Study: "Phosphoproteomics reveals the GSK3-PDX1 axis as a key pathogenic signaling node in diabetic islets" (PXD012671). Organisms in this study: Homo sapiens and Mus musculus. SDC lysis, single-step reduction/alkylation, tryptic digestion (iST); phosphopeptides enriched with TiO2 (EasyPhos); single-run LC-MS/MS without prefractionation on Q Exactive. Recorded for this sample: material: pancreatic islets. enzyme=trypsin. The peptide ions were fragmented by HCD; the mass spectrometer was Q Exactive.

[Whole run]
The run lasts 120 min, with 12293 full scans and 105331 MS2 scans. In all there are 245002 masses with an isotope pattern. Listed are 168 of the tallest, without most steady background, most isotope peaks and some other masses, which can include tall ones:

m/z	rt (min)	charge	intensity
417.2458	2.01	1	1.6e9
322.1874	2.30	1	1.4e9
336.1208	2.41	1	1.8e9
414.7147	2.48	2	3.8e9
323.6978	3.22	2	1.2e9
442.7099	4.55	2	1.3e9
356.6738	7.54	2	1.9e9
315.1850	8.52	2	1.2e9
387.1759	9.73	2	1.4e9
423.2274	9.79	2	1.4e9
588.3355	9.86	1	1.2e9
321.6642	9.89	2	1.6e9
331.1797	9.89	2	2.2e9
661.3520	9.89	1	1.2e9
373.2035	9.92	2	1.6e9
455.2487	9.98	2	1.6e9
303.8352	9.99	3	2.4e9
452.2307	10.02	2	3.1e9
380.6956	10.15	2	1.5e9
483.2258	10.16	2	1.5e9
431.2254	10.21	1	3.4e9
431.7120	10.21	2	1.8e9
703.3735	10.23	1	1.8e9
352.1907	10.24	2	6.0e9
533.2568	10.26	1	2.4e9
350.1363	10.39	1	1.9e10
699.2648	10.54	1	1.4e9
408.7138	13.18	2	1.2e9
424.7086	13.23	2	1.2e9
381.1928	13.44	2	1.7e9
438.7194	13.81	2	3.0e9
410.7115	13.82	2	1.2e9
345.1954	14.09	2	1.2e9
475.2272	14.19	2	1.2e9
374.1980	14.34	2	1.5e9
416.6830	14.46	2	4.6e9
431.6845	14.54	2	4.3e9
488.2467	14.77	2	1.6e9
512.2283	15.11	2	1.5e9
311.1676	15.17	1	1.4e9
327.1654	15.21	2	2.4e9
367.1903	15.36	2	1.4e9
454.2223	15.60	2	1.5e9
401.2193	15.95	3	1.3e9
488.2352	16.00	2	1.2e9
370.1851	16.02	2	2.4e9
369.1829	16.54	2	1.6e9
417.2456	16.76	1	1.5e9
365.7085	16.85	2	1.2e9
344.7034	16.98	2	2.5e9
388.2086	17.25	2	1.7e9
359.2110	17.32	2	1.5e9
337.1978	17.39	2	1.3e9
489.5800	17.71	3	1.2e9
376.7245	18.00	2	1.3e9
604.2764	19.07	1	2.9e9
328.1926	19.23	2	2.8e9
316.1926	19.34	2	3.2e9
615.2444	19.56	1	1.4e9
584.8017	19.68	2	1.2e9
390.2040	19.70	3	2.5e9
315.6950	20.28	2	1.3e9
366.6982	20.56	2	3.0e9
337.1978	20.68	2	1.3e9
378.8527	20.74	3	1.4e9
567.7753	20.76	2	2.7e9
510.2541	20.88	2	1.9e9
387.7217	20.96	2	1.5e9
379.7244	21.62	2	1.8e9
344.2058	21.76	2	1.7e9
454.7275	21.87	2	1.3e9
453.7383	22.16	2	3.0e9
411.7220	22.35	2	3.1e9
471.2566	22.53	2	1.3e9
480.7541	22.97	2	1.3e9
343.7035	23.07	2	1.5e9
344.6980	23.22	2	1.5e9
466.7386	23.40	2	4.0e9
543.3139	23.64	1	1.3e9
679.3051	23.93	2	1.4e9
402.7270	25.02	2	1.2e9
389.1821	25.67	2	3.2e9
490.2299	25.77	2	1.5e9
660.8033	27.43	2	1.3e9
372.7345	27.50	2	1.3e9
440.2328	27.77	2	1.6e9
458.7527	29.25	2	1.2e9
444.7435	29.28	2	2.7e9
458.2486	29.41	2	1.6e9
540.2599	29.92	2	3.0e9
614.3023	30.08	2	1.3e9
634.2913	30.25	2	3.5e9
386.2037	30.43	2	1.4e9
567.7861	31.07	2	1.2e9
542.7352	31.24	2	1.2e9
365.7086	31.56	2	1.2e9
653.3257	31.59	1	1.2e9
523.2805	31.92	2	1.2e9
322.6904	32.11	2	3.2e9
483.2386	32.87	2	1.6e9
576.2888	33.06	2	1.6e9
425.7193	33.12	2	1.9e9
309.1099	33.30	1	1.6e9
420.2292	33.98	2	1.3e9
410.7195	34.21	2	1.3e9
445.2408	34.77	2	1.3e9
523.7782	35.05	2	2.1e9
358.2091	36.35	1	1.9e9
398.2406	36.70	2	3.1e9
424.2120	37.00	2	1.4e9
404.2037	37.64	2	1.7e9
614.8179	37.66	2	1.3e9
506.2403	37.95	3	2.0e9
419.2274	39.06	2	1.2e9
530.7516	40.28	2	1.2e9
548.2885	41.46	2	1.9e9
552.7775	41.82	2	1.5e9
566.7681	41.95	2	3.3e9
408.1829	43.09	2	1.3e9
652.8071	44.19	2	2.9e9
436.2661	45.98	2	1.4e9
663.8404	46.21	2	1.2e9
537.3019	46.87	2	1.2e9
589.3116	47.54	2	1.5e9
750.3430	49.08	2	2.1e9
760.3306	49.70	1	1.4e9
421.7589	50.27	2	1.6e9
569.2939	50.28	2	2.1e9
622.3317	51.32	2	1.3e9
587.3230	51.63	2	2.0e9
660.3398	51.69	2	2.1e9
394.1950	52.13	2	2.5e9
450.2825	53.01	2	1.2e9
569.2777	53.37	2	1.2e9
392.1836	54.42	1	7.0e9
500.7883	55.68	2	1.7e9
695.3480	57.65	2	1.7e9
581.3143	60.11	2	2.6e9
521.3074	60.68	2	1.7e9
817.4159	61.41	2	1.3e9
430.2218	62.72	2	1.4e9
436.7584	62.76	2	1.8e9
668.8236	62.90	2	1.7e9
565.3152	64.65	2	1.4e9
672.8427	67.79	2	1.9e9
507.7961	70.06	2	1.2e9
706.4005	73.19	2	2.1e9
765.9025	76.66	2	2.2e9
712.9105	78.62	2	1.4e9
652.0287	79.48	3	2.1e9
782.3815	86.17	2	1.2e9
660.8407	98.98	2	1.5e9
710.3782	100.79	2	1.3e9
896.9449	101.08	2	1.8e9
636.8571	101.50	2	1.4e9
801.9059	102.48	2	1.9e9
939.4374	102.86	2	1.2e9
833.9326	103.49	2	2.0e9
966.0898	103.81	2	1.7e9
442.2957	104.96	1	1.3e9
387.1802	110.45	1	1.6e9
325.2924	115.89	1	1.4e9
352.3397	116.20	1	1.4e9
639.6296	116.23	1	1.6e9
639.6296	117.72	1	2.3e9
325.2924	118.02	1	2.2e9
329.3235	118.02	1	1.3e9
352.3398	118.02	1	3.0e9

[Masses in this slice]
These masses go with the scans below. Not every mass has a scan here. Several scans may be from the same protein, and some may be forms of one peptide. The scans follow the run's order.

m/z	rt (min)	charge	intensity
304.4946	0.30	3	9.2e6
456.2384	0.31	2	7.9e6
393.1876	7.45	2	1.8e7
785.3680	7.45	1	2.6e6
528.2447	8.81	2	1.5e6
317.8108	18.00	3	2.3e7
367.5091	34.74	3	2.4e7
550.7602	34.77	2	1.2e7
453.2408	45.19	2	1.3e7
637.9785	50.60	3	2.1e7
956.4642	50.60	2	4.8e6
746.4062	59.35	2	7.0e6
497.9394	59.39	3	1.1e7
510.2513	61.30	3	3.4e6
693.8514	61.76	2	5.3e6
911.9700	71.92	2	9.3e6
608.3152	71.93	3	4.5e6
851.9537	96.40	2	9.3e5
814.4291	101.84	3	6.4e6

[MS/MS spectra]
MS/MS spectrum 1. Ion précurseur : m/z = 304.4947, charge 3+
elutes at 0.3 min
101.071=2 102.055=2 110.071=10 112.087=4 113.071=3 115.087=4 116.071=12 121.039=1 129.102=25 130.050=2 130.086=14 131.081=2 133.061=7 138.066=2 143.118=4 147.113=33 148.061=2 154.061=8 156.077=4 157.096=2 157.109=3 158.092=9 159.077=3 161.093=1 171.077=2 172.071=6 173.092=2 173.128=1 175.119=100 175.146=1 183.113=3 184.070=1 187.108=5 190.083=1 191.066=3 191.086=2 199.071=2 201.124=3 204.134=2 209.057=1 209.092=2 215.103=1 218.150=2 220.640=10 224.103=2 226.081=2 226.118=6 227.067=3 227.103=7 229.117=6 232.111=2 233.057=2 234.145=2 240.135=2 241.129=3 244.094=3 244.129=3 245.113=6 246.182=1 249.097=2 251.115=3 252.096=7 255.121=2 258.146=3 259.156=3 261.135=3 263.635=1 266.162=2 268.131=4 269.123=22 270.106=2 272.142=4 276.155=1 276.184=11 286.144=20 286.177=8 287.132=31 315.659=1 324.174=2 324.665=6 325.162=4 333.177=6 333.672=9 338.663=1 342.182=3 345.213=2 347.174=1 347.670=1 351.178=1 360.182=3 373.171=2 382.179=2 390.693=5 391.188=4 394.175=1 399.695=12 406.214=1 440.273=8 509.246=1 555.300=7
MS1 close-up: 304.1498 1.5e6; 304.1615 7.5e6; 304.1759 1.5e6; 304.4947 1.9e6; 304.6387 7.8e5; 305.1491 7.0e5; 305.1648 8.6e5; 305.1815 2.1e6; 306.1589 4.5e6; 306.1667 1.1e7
First choice: LDQDHKR (90%)
Protein: DnaJ homolog subfamily C member 3 (DNAJC3, Q13217)
What each peak is:
- imm Q, 101.07
- imm H, 110.07
- imm R-17, 112.09
- y1-18, 157.11
- y1-17, 158.09
- y1, 175.12
- a2, 201.12
- y3^2, 220.64
- b2, 229.12
- y5-18^2, 333.18
- y5-17^2, 333.67
- y5^2, 342.18
- b6-18^2, 360.18
- y6-18^2, 390.69
- y6-17^2, 391.19
- y6^2, 399.70
- y3, 440.27
- internal QDHK, 509.25
- y4, 555.30

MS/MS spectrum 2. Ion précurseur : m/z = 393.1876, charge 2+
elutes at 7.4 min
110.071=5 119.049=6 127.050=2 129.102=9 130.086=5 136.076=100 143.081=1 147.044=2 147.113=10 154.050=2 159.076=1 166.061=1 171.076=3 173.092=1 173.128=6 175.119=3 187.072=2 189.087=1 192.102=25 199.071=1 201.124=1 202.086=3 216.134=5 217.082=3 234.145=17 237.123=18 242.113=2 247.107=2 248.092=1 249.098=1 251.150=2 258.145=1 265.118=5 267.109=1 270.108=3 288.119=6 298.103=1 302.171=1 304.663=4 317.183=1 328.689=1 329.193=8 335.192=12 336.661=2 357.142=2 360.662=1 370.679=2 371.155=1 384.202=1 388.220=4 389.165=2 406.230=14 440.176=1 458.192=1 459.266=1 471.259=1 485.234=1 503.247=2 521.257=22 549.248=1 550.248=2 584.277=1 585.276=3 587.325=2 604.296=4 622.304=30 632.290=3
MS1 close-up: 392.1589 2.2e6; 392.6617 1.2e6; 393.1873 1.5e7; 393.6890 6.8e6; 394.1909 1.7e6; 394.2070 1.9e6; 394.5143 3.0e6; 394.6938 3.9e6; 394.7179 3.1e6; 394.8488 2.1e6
First choice: YTDATSK (99%)
Protein: DnaJ homolog subfamily C member 3 (DNAJC3, Q13217)
What each peak is:
- y1-18, 129.10
- y1-17, 130.09
- imm Y, 136.08
- y1, 147.11
- internal DA-28, 159.08
- internal TS-18, 171.08
- internal AT, 173.09
- internal DA, 187.07
- internal TS, 189.09
- internal TD-18, 199.07
- y2-18, 216.13
- internal TD, 217.08
- y2, 234.15
- a2, 237.12
- b2-18, 247.11
- b2, 265.12
- internal TDA-18, 270.11
- internal TDA, 288.12
- y3-18, 317.18
- y3, 335.19
- y4-18, 388.22
- internal TDAT, 389.17
- y4, 406.23
- y5-18, 503.25
- y5, 521.26
- y6-18, 604.30
- y6, 622.30

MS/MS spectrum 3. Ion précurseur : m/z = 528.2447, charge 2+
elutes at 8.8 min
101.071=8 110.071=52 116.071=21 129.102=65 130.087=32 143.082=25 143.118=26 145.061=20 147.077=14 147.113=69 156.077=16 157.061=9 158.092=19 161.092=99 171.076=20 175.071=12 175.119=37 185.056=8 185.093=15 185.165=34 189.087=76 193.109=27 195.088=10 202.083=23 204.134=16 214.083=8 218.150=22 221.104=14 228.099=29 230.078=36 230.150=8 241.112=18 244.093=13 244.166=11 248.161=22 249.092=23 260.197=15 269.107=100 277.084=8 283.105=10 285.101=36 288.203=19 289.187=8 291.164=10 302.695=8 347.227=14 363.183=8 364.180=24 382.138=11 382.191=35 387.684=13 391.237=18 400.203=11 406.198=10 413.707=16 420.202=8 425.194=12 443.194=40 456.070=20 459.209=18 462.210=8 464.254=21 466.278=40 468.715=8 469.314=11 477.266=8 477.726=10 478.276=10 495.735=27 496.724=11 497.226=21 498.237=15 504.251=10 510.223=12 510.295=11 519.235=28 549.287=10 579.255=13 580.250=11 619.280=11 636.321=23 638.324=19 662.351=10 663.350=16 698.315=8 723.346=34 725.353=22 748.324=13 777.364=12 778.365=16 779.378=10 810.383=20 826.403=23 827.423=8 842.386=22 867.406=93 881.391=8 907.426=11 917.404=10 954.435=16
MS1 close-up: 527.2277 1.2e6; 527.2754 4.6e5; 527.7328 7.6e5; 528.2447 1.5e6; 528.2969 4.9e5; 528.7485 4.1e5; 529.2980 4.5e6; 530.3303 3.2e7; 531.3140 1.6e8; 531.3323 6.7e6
First choice: TSGSSSSDVTK (99%)
Protein: Cytospin-B (SPECC1, Q5M775)
What each peak is:
- y1-18, 129.10
- y1-17, 130.09
- y1, 147.11
- a2, 161.09
- b2-18, 171.08
- b2, 189.09
- b3-18, 228.10
- y2-18, 230.15
- y2, 248.16
- y3, 347.23
- y10-18^2, 468.72
- y10^2, 477.73
- parent-18^2, 519.24
- y5, 549.29
- y6, 636.32
- y7, 723.35
- y8, 810.38
- y9, 867.41
- y10, 954.44

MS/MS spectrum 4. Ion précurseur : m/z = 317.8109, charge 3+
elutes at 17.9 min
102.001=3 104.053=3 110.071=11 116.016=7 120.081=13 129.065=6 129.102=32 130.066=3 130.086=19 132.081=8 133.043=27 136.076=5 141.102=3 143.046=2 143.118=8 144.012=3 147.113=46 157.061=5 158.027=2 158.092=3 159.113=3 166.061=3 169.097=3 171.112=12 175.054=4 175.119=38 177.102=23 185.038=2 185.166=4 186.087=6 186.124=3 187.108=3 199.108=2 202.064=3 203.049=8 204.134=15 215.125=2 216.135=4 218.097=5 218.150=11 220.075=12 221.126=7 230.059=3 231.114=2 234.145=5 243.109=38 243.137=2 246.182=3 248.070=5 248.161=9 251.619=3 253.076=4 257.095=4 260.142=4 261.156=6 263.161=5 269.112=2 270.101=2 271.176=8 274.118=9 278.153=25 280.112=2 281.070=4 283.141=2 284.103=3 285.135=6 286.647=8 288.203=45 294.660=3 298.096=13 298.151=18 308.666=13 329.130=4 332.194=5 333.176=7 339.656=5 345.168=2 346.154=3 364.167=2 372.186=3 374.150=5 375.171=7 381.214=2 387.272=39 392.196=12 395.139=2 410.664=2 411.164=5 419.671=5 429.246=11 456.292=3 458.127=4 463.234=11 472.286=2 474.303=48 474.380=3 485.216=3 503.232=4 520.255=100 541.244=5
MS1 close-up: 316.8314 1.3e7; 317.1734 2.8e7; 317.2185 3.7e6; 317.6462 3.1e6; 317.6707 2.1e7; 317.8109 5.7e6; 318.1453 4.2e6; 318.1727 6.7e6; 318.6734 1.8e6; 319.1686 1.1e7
First choice: IC(cam)HC(cam)FSK (90%)
Protein: DnaJ homolog subfamily C member 3 (DNAJC3, Q13217)
What each peak is:
- imm H, 110.07
- imm F, 120.08
- y1-18, 129.10
- y1-17, 130.09
- imm C(cam), 133.04
- y1, 147.11
- y2-18, 216.14
- y2, 234.15
- y5^2, 339.66
- y3, 381.21
- y6-18^2, 410.66
- y6^2, 419.67
- y4, 541.24

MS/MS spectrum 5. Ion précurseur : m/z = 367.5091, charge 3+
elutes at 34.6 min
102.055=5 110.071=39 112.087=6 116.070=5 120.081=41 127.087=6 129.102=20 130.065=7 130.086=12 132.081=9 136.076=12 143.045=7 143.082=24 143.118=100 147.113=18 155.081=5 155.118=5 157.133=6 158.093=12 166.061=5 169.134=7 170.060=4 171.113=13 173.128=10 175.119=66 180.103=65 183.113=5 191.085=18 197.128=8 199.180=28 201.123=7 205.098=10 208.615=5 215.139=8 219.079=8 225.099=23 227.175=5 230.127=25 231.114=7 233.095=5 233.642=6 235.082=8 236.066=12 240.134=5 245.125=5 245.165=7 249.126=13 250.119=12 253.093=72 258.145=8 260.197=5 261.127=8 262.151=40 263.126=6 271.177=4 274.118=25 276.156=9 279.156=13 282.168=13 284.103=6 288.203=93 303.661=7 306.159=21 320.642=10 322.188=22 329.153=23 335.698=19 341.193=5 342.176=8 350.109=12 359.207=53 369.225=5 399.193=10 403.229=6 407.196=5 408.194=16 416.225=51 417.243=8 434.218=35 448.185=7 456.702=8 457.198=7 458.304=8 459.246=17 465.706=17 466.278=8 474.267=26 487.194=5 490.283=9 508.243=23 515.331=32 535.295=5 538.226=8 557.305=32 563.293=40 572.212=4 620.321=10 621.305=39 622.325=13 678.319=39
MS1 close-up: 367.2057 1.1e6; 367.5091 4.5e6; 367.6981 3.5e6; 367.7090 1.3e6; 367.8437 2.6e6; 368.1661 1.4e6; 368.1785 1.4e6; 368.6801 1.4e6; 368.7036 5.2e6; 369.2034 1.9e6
First choice: GLDHDFGPSR (99%)
Protein: Tight junction protein 2 (TJP2, Q9UDY2)
What each peak is:
- imm H, 110.07
- imm R-17, 112.09
- imm F, 120.08
- a2, 143.12
- y1-17, 158.09
- b2, 171.11
- y1, 175.12
- y3^2, 180.10
- y4^2, 208.62
- y2-17, 245.13
- a3, 258.15
- y2, 262.15
- y3-18, 341.19
- y3-17, 342.18
- y3, 359.21
- y7^2, 408.19
- y4, 416.23
- y8-18^2, 456.70
- y8-17^2, 457.20
- y8^2, 465.71
- b5, 538.23
- y5, 563.29
- y6, 678.32

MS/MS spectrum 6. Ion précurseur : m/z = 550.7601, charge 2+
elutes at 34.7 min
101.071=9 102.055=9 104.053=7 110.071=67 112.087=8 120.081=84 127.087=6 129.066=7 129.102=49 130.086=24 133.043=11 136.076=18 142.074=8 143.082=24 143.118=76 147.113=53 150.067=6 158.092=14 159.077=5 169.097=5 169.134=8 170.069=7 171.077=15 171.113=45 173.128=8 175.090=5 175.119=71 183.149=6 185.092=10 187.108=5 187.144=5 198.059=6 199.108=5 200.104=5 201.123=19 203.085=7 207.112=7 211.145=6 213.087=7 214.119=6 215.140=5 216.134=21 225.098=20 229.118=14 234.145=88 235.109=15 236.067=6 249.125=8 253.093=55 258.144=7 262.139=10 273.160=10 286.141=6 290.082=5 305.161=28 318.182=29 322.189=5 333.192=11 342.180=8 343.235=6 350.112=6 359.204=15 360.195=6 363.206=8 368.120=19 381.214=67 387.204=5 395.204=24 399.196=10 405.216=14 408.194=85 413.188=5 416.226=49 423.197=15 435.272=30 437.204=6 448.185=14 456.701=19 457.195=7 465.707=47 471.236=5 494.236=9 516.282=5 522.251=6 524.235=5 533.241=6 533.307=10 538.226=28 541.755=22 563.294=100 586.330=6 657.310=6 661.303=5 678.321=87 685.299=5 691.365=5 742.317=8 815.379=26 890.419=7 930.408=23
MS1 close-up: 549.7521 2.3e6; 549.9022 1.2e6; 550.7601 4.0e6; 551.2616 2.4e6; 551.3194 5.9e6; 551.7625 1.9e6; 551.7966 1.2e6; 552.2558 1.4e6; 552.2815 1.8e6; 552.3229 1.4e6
Same neutral mass as scan 5, in a different charge state and at about the same time. The peaks in common include scan 5's b5, y1, y3, y4, y5, y6, y7^2 and y8^2.
First choice: GLDHDFGPSR (99%)
Protein: Tight junction protein 2 (TJP2, Q9UDY2)
What each peak is:
- imm H, 110.07
- imm R-17, 112.09
- imm F, 120.08
- a2, 143.12
- y1-17, 158.09
- b2, 171.11
- y1, 175.12
- internal PS, 185.09
- internal LD-28, 201.12
- internal DH-28, 225.10
- internal LD, 229.12
- internal DH, 253.09
- a3, 258.14
- b3, 286.14
- y3-17, 342.18
- y3, 359.20
- internal DHD, 368.12
- a4, 395.20
- y4-17, 399.20
- y7^2, 408.19
- y4, 416.23
- b4, 423.20
- y8-18^2, 456.70
- y8-17^2, 457.20
- y8^2, 465.71
- y9^2, 522.25
- b5, 538.23
- parent-18^2, 541.76
- y5, 563.29
- y6, 678.32
- b6, 685.30
- b7, 742.32
- y7, 815.38
- y8, 930.41

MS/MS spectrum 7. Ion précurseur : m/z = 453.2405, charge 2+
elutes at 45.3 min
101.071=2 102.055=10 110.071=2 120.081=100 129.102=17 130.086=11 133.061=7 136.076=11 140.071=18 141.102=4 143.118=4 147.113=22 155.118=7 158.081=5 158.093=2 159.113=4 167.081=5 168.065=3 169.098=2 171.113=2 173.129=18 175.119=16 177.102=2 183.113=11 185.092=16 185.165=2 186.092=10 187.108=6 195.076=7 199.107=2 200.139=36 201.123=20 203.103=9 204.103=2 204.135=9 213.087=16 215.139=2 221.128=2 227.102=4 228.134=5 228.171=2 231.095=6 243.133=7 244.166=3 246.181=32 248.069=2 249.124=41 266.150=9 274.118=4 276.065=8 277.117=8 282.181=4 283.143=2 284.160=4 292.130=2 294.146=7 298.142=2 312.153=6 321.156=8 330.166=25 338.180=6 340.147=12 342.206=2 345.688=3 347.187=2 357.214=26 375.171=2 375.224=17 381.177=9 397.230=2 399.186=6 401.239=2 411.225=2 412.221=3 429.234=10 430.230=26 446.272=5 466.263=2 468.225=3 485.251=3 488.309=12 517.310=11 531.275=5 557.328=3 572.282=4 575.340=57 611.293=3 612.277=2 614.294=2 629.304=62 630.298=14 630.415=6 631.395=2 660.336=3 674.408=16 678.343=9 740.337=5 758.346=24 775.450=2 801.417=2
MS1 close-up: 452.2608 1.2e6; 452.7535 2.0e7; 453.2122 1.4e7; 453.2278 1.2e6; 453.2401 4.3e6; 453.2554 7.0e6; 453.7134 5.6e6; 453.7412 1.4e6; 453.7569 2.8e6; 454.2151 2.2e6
First choice: NIFTPEGK (65%) / other (35%)
Protein: Mitochondrial carnitine/acylcarnitine carrier protein (SLC25A20, O43772), if the peptide is right
What each peak is:
- imm E, 102.06
- imm F, 120.08
- y1-18, 129.10
- y1-17, 130.09
- y1, 147.11
- y2-17, 187.11
- a2, 200.14
- y2, 204.14
- b2, 228.13
- y4-18, 412.22
- y4, 430.23
- y5, 531.28
- y6-18, 660.34
- y6, 678.34

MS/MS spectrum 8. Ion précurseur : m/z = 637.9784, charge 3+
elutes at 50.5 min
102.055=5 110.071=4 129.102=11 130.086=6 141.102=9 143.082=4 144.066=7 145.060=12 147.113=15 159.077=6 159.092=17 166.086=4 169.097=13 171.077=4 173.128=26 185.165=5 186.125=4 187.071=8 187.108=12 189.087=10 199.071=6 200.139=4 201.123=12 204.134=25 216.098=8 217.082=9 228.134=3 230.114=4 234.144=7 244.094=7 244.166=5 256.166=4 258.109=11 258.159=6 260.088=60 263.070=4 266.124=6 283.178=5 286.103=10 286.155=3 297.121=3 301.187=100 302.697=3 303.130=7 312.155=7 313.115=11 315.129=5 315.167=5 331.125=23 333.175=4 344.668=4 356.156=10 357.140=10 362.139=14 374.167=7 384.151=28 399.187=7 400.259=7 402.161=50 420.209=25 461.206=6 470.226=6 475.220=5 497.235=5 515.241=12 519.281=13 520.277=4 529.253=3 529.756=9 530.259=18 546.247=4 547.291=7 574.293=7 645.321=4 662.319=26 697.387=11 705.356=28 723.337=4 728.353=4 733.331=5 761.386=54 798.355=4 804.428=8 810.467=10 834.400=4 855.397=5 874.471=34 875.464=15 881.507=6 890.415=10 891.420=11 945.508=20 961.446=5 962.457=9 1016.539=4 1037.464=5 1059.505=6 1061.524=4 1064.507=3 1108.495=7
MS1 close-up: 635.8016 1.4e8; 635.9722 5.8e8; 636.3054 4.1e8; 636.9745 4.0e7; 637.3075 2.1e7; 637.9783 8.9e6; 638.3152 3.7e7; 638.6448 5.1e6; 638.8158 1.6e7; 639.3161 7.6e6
First choice: DTIQHQQGEAVWVSEGK (99%)
Protein: Tight junction protein 2 (TJP2, Q9UDY2)
What each peak is:
- imm E, 102.06
- imm H, 110.07
- y1-18, 129.10
- y1-17, 130.09
- y1, 147.11
- imm W, 159.09
- y2-18, 186.13
- y2-17, 187.11
- a2, 189.09
- b2-18, 199.07
- y2, 204.13
- b2, 217.08
- internal GEA, 258.11
- internal QGE-18, 297.12
- b3-18, 312.16
- internal QGE, 315.13
- y3-18, 315.17
- y3, 333.18
- y6-17^2, 344.67
- y4, 420.21
- y5, 519.28
- b10-17^2, 546.25
- y6, 705.36
- b6, 723.34
- y7, 804.43
- y8, 875.46
- b8-18, 890.42
- b9, 1037.46
- y10, 1061.52
- b10, 1108.50

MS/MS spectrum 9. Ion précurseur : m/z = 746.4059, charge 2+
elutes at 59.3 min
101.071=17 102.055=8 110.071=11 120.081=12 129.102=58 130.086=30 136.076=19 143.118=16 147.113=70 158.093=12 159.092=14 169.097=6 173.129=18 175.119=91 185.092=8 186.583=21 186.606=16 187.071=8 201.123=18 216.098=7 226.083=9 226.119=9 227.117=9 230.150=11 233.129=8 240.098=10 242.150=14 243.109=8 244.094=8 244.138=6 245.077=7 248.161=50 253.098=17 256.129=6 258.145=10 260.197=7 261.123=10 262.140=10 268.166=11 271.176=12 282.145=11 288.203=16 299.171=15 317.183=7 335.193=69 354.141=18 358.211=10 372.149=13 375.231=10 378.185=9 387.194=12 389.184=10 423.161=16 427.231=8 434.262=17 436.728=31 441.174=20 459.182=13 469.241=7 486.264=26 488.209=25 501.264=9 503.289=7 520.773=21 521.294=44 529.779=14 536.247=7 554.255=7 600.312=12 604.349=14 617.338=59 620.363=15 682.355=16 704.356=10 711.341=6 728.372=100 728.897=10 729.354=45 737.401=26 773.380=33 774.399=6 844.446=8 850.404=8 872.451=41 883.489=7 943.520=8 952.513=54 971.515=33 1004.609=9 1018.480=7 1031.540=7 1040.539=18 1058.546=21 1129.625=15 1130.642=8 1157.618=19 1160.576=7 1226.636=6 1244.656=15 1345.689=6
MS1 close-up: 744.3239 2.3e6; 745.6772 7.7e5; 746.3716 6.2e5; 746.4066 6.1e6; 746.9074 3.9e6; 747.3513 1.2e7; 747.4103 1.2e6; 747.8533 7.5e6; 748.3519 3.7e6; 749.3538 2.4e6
First choice: SREDLTAVVSVSTK (99%)
Protein: Tight junction protein 2 (TJP2, Q9UDY2)
What each peak is:
- imm E, 102.06
- y1-18, 129.10
- y1-17, 130.09
- y1, 147.11
- b2-17, 227.12
- y2-18, 230.15
- b2, 244.14
- y2, 248.16
- y3-18, 317.18
- y3, 335.19
- b7-18^2, 378.19
- b7^2, 387.19
- y4, 434.26
- b8^2, 436.73
- b9^2, 486.26
- b4, 488.21
- y5-18, 503.29
- b10-18^2, 520.77
- y5, 521.29
- b10^2, 529.78
- y6, 620.36
- parent-18^2, 737.40
- b7, 773.38
- b8, 872.45
- a9, 943.52
- b9, 971.52
- y10, 1004.61
- b10-18, 1040.54
- b10, 1058.55
- a11, 1129.63
- b11, 1157.62
- b12-18, 1226.64
- b12, 1244.66
- b13, 1345.69

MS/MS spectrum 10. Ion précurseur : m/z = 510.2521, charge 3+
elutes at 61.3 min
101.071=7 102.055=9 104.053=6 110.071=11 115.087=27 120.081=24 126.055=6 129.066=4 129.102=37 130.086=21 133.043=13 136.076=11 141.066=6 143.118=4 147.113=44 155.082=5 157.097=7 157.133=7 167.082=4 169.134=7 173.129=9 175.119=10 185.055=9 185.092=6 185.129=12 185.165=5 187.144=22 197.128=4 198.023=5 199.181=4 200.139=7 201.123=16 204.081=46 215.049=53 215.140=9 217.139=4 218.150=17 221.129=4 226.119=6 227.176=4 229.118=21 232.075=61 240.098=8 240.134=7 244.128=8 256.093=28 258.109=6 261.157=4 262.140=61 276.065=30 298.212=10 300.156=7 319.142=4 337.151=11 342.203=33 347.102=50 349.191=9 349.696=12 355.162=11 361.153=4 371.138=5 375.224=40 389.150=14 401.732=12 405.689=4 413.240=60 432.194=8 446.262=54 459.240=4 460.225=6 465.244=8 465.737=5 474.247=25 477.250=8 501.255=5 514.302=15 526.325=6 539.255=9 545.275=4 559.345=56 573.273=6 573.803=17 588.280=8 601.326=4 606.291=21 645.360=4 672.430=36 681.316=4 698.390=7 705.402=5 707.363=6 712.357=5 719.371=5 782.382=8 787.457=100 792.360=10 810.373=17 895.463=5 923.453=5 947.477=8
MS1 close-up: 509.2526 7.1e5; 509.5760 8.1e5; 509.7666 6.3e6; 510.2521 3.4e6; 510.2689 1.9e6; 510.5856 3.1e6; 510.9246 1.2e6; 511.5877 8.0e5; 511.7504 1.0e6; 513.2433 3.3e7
First choice: DN(-nh3)GIRPSSLEQMAK (70%) / other (30%)
Protein: Trifunctional enzyme subunit beta, mitochondrial (HADHB, P55084), if the peptide is right
What each peak is:
- imm Q, 101.07
- imm E, 102.06
- imm M, 104.05
- y1-18, 129.10
- y1-17, 130.09
- y1, 147.11
- a2, 185.06
- y2-18, 200.14
- y2-17, 201.12
- y2, 218.15
- y3, 349.19
- b8^2, 405.69
- y4-18, 459.24
- y4-17, 460.23
- y4, 477.25
- b5, 539.26
- y10^2, 573.80
- y5-18, 588.28
- y5, 606.29
- y13^2, 707.36
- y6, 719.37
- a8, 782.38
- b8-18, 792.36
- b8, 810.37
- a9, 895.46
- b9, 923.45

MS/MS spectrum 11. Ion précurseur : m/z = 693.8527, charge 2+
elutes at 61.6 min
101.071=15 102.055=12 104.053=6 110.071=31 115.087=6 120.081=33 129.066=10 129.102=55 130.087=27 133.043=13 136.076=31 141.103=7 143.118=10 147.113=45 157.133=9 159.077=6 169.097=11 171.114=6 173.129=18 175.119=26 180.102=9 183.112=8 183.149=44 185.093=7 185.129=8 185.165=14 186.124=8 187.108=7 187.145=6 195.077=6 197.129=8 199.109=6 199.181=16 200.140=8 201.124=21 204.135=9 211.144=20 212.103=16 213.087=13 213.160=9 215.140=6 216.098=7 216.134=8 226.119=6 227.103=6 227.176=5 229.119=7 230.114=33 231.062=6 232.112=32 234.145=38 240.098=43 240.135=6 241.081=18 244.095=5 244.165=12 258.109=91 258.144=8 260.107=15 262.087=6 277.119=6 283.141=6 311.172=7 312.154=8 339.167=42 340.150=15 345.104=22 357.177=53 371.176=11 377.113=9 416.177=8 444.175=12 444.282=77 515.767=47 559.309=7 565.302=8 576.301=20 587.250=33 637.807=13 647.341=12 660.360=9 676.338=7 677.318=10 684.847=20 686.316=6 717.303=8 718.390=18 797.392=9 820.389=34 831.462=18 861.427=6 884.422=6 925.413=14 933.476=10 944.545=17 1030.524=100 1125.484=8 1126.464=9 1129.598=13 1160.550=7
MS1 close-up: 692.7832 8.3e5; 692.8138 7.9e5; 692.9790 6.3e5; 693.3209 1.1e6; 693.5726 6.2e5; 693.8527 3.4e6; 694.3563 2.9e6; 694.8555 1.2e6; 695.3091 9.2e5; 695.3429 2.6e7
First choice: QEVPIC(cam)TDPISK (99%)
Protein: Constitutive coactivator of peroxisome proliferator-activated receptor gamma (FAM120B, Q96EK7)
What each peak is:
- a1, 101.07
- imm E, 102.06
- y1-18, 129.10
- y1-17, 130.09
- imm C(cam), 133.04
- y1, 147.11
- internal IS-28, 173.13
- internal IS-18, 183.11
- internal PI-28, 183.15
- internal DP-28, 185.09
- internal VP, 197.13
- internal IS, 201.12
- internal PI, 211.14
- internal DP, 213.09
- y2-18, 216.13
- internal EV, 229.12
- a2, 230.11
- y2, 234.15
- b2-18, 240.10
- b2-17, 241.08
- b2, 258.11
- internal C(cam)T, 262.09
- b3-18, 339.17
- b3-17, 340.15
- b3, 357.18
- internal PIC(cam), 371.18
- internal C(cam)TD, 377.11
- y4, 444.28
- y9^2, 515.77
- y5, 559.31
- y10^2, 565.30
- internal PIC(cam)TD, 587.25
- y6, 660.36
- parent-18^2, 684.85
- y7, 820.39
- b8-18, 925.41
- y8, 933.48
- y9, 1030.52
- y10, 1129.60

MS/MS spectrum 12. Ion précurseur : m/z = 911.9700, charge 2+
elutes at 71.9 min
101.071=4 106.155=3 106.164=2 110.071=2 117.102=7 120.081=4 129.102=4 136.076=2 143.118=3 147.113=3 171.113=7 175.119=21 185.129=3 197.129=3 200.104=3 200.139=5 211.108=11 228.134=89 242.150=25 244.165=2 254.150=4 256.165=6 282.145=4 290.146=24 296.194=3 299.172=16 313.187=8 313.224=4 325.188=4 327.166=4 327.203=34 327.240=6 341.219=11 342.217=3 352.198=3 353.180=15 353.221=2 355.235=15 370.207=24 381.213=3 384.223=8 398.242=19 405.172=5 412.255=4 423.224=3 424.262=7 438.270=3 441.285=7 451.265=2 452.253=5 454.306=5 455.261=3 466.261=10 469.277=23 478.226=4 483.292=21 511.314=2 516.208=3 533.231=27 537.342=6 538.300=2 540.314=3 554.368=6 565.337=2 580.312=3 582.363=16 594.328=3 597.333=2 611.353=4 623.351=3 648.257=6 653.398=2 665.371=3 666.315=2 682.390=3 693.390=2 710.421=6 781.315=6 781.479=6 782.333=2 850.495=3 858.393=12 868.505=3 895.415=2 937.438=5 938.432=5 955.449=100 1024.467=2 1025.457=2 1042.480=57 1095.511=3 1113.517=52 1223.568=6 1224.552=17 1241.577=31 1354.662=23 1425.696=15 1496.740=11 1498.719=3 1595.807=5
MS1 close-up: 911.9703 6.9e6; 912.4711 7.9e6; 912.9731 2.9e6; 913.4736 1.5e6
First choice: VQVAALQASPPLDQDDR (99%)
Protein: Tight junction protein 2 (TJP2, Q9UDY2)
What each peak is:
- imm Q, 101.07
- internal VA-28, 143.12
- internal VA, 171.11
- y1, 175.12
- internal AL, 185.13
- internal QA, 200.10
- a2, 200.14
- b2-17, 211.11
- b2, 228.13
- internal LQ, 242.15
- internal AAL, 256.17
- internal SPP, 282.15
- y2, 290.15
- internal QVA, 299.17
- internal ALQ, 313.19
- b3, 327.20
- internal ASPP, 353.18
- internal VAAL, 355.24
- internal QVAA, 370.21
- b4-17, 381.21
- internal AALQ, 384.22
- b4, 398.24
- y3, 405.17
- internal PPLD, 423.22
- a5, 441.29
- b5-18, 451.27
- b5-17, 452.25
- b5, 469.28
- y8^2, 478.23
- y4-17, 516.21
- y4, 533.23
- a6, 554.37
- b6-17, 565.34
- b6, 582.36
- y5, 648.26
- b7-17, 693.39
- b7, 710.42
- y7, 858.39
- y8-18, 937.44
- y8, 955.45
- y9-18, 1024.47
- y9-17, 1025.46
- y9, 1042.48
- y10-18, 1095.51
- y10, 1113.52
- y11-18, 1223.57
- y11-17, 1224.55
- y11, 1241.58
- y12, 1354.66
- y13, 1425.70
- y14, 1496.74
- y15, 1595.81

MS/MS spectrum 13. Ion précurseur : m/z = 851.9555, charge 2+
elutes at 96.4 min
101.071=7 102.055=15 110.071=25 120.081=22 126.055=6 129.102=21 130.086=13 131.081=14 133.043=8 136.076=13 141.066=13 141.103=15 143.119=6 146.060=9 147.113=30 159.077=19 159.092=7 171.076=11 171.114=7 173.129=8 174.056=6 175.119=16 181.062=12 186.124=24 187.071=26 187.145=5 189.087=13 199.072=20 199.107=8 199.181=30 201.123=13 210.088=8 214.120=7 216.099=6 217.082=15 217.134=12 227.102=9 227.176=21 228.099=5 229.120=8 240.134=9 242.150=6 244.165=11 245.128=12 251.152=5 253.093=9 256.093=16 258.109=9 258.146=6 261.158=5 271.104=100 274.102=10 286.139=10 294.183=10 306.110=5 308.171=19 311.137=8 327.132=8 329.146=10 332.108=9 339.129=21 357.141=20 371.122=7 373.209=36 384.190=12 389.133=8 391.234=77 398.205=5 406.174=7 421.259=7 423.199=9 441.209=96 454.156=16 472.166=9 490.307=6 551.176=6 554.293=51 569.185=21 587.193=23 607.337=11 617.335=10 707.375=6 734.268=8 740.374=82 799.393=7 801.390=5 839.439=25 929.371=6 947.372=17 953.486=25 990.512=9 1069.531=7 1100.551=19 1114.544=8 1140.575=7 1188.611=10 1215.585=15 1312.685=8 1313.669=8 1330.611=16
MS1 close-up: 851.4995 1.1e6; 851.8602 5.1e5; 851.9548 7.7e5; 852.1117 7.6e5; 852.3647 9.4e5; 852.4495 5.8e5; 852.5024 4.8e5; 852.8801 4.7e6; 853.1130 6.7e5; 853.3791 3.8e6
First choice: no peptide assigned

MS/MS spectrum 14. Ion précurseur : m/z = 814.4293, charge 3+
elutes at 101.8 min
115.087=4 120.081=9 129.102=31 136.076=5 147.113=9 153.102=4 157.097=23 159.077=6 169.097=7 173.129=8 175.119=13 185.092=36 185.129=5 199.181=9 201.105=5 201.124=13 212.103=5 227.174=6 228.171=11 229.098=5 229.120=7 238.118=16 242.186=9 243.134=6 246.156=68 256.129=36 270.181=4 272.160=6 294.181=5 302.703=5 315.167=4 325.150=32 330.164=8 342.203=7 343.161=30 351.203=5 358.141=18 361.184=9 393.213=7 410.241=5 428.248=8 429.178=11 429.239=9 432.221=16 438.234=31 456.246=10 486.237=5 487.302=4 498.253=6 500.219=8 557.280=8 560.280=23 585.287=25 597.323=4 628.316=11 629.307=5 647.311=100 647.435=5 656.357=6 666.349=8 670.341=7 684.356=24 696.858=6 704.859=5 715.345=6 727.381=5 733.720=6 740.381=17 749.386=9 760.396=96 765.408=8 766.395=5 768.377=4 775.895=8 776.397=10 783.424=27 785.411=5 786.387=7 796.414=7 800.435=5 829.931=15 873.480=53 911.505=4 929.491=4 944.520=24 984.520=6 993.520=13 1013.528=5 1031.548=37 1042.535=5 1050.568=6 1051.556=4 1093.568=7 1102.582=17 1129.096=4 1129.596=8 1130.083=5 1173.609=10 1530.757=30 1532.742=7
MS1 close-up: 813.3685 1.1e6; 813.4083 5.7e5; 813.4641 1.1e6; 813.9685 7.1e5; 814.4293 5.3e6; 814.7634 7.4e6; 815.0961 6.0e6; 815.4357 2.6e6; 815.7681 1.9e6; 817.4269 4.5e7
First choice: SPASIEVVKPMEAASAILSQADAR (99%)
Protein: Guanine nucleotide-binding protein-like 3 (GNL3, Q9BVP2)
What each peak is:
- a2, 157.10
- internal AS, 159.08
- internal PA, 169.10
- internal SI-28, 173.13
- y1, 175.12
- b2, 185.09
- internal AI, 185.13
- internal IL-28, 199.18
- internal SI, 201.12
- internal IL, 227.17
- internal VK, 228.17
- internal EV, 229.12
- b3-18, 238.12
- internal IE, 243.13
- y2, 246.16
- b3, 256.13
- internal ASI, 272.16
- a4, 315.17
- b4-18, 325.15
- internal SIE, 330.16
- internal IEV, 342.20
- b4, 343.16
- internal PME, 358.14
- y3, 361.18
- a5, 428.25
- internal PMEA, 429.18
- y4, 432.22
- b5-18, 438.23
- b5, 456.25
- internal KPME, 486.24
- internal PASIE, 498.25
- internal PMEAA, 500.22
- y5, 560.28
- b6, 585.29
- internal PASIEV, 597.32
- y6-18, 629.31
- y6, 647.31
- a7, 656.36
- b7-18, 666.35
- b7, 684.36
- b14-18^2, 696.86
- b15-18^2, 740.38
- b15^2, 749.39
- y7, 760.40
- b8-18, 765.41
- b16-18^2, 775.90
- b16-17^2, 776.40
- b8, 783.42
- y16^2, 829.93
- y8, 873.48
- y9, 944.52
- y19-18^2, 984.52
- y19^2, 993.52
- y10, 1031.55
- y11, 1102.58
- y22^2, 1129.10
- y22^2+i, 1129.60
- y15, 1530.76

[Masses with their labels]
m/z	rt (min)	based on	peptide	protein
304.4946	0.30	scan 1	LDQDHKR	DNAJC3
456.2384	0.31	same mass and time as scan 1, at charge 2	LDQDHKR	DNAJC3
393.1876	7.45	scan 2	YTDATSK	DNAJC3
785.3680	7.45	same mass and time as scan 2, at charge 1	YTDATSK	DNAJC3
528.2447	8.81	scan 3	TSGSSSSDVTK	SPECC1
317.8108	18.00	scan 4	IC(cam)HC(cam)FSK	DNAJC3
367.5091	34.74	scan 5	GLDHDFGPSR	TJP2
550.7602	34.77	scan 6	GLDHDFGPSR	TJP2
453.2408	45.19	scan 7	NIFTPEGK (uncertain)	SLC25A20, if the peptide is right
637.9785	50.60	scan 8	DTIQHQQGEAVWVSEGK	TJP2
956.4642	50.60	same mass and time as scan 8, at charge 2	DTIQHQQGEAVWVSEGK	TJP2
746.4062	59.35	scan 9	SREDLTAVVSVSTK	TJP2
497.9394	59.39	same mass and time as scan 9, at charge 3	SREDLTAVVSVSTK	TJP2
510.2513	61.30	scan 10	DN(-nh3)GIRPSSLEQMAK (uncertain)	HADHB, if the peptide is right
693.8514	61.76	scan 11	QEVPIC(cam)TDPISK	FAM120B
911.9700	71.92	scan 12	VQVAALQASPPLDQDDR	TJP2
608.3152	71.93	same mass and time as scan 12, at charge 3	VQVAALQASPPLDQDDR	TJP2
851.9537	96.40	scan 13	no label	-
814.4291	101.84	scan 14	SPASIEVVKPMEAASAILSQADAR	GNL3

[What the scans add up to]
- Scans 1, 2 and 4: 3 peptides of DnaJ homolog subfamily C member 3 (DNAJC3, Q13217). These scans cover residues 251-257, 284-290 and 312-318 of its 504 residues.
- Scans 5, 6, 8, 9 and 12: 4 peptides of Tight junction protein 2 (TJP2, Q9UDY2). These scans cover residues 122-138, 224-233, 702-715 and 873-889 of its 1190 residues.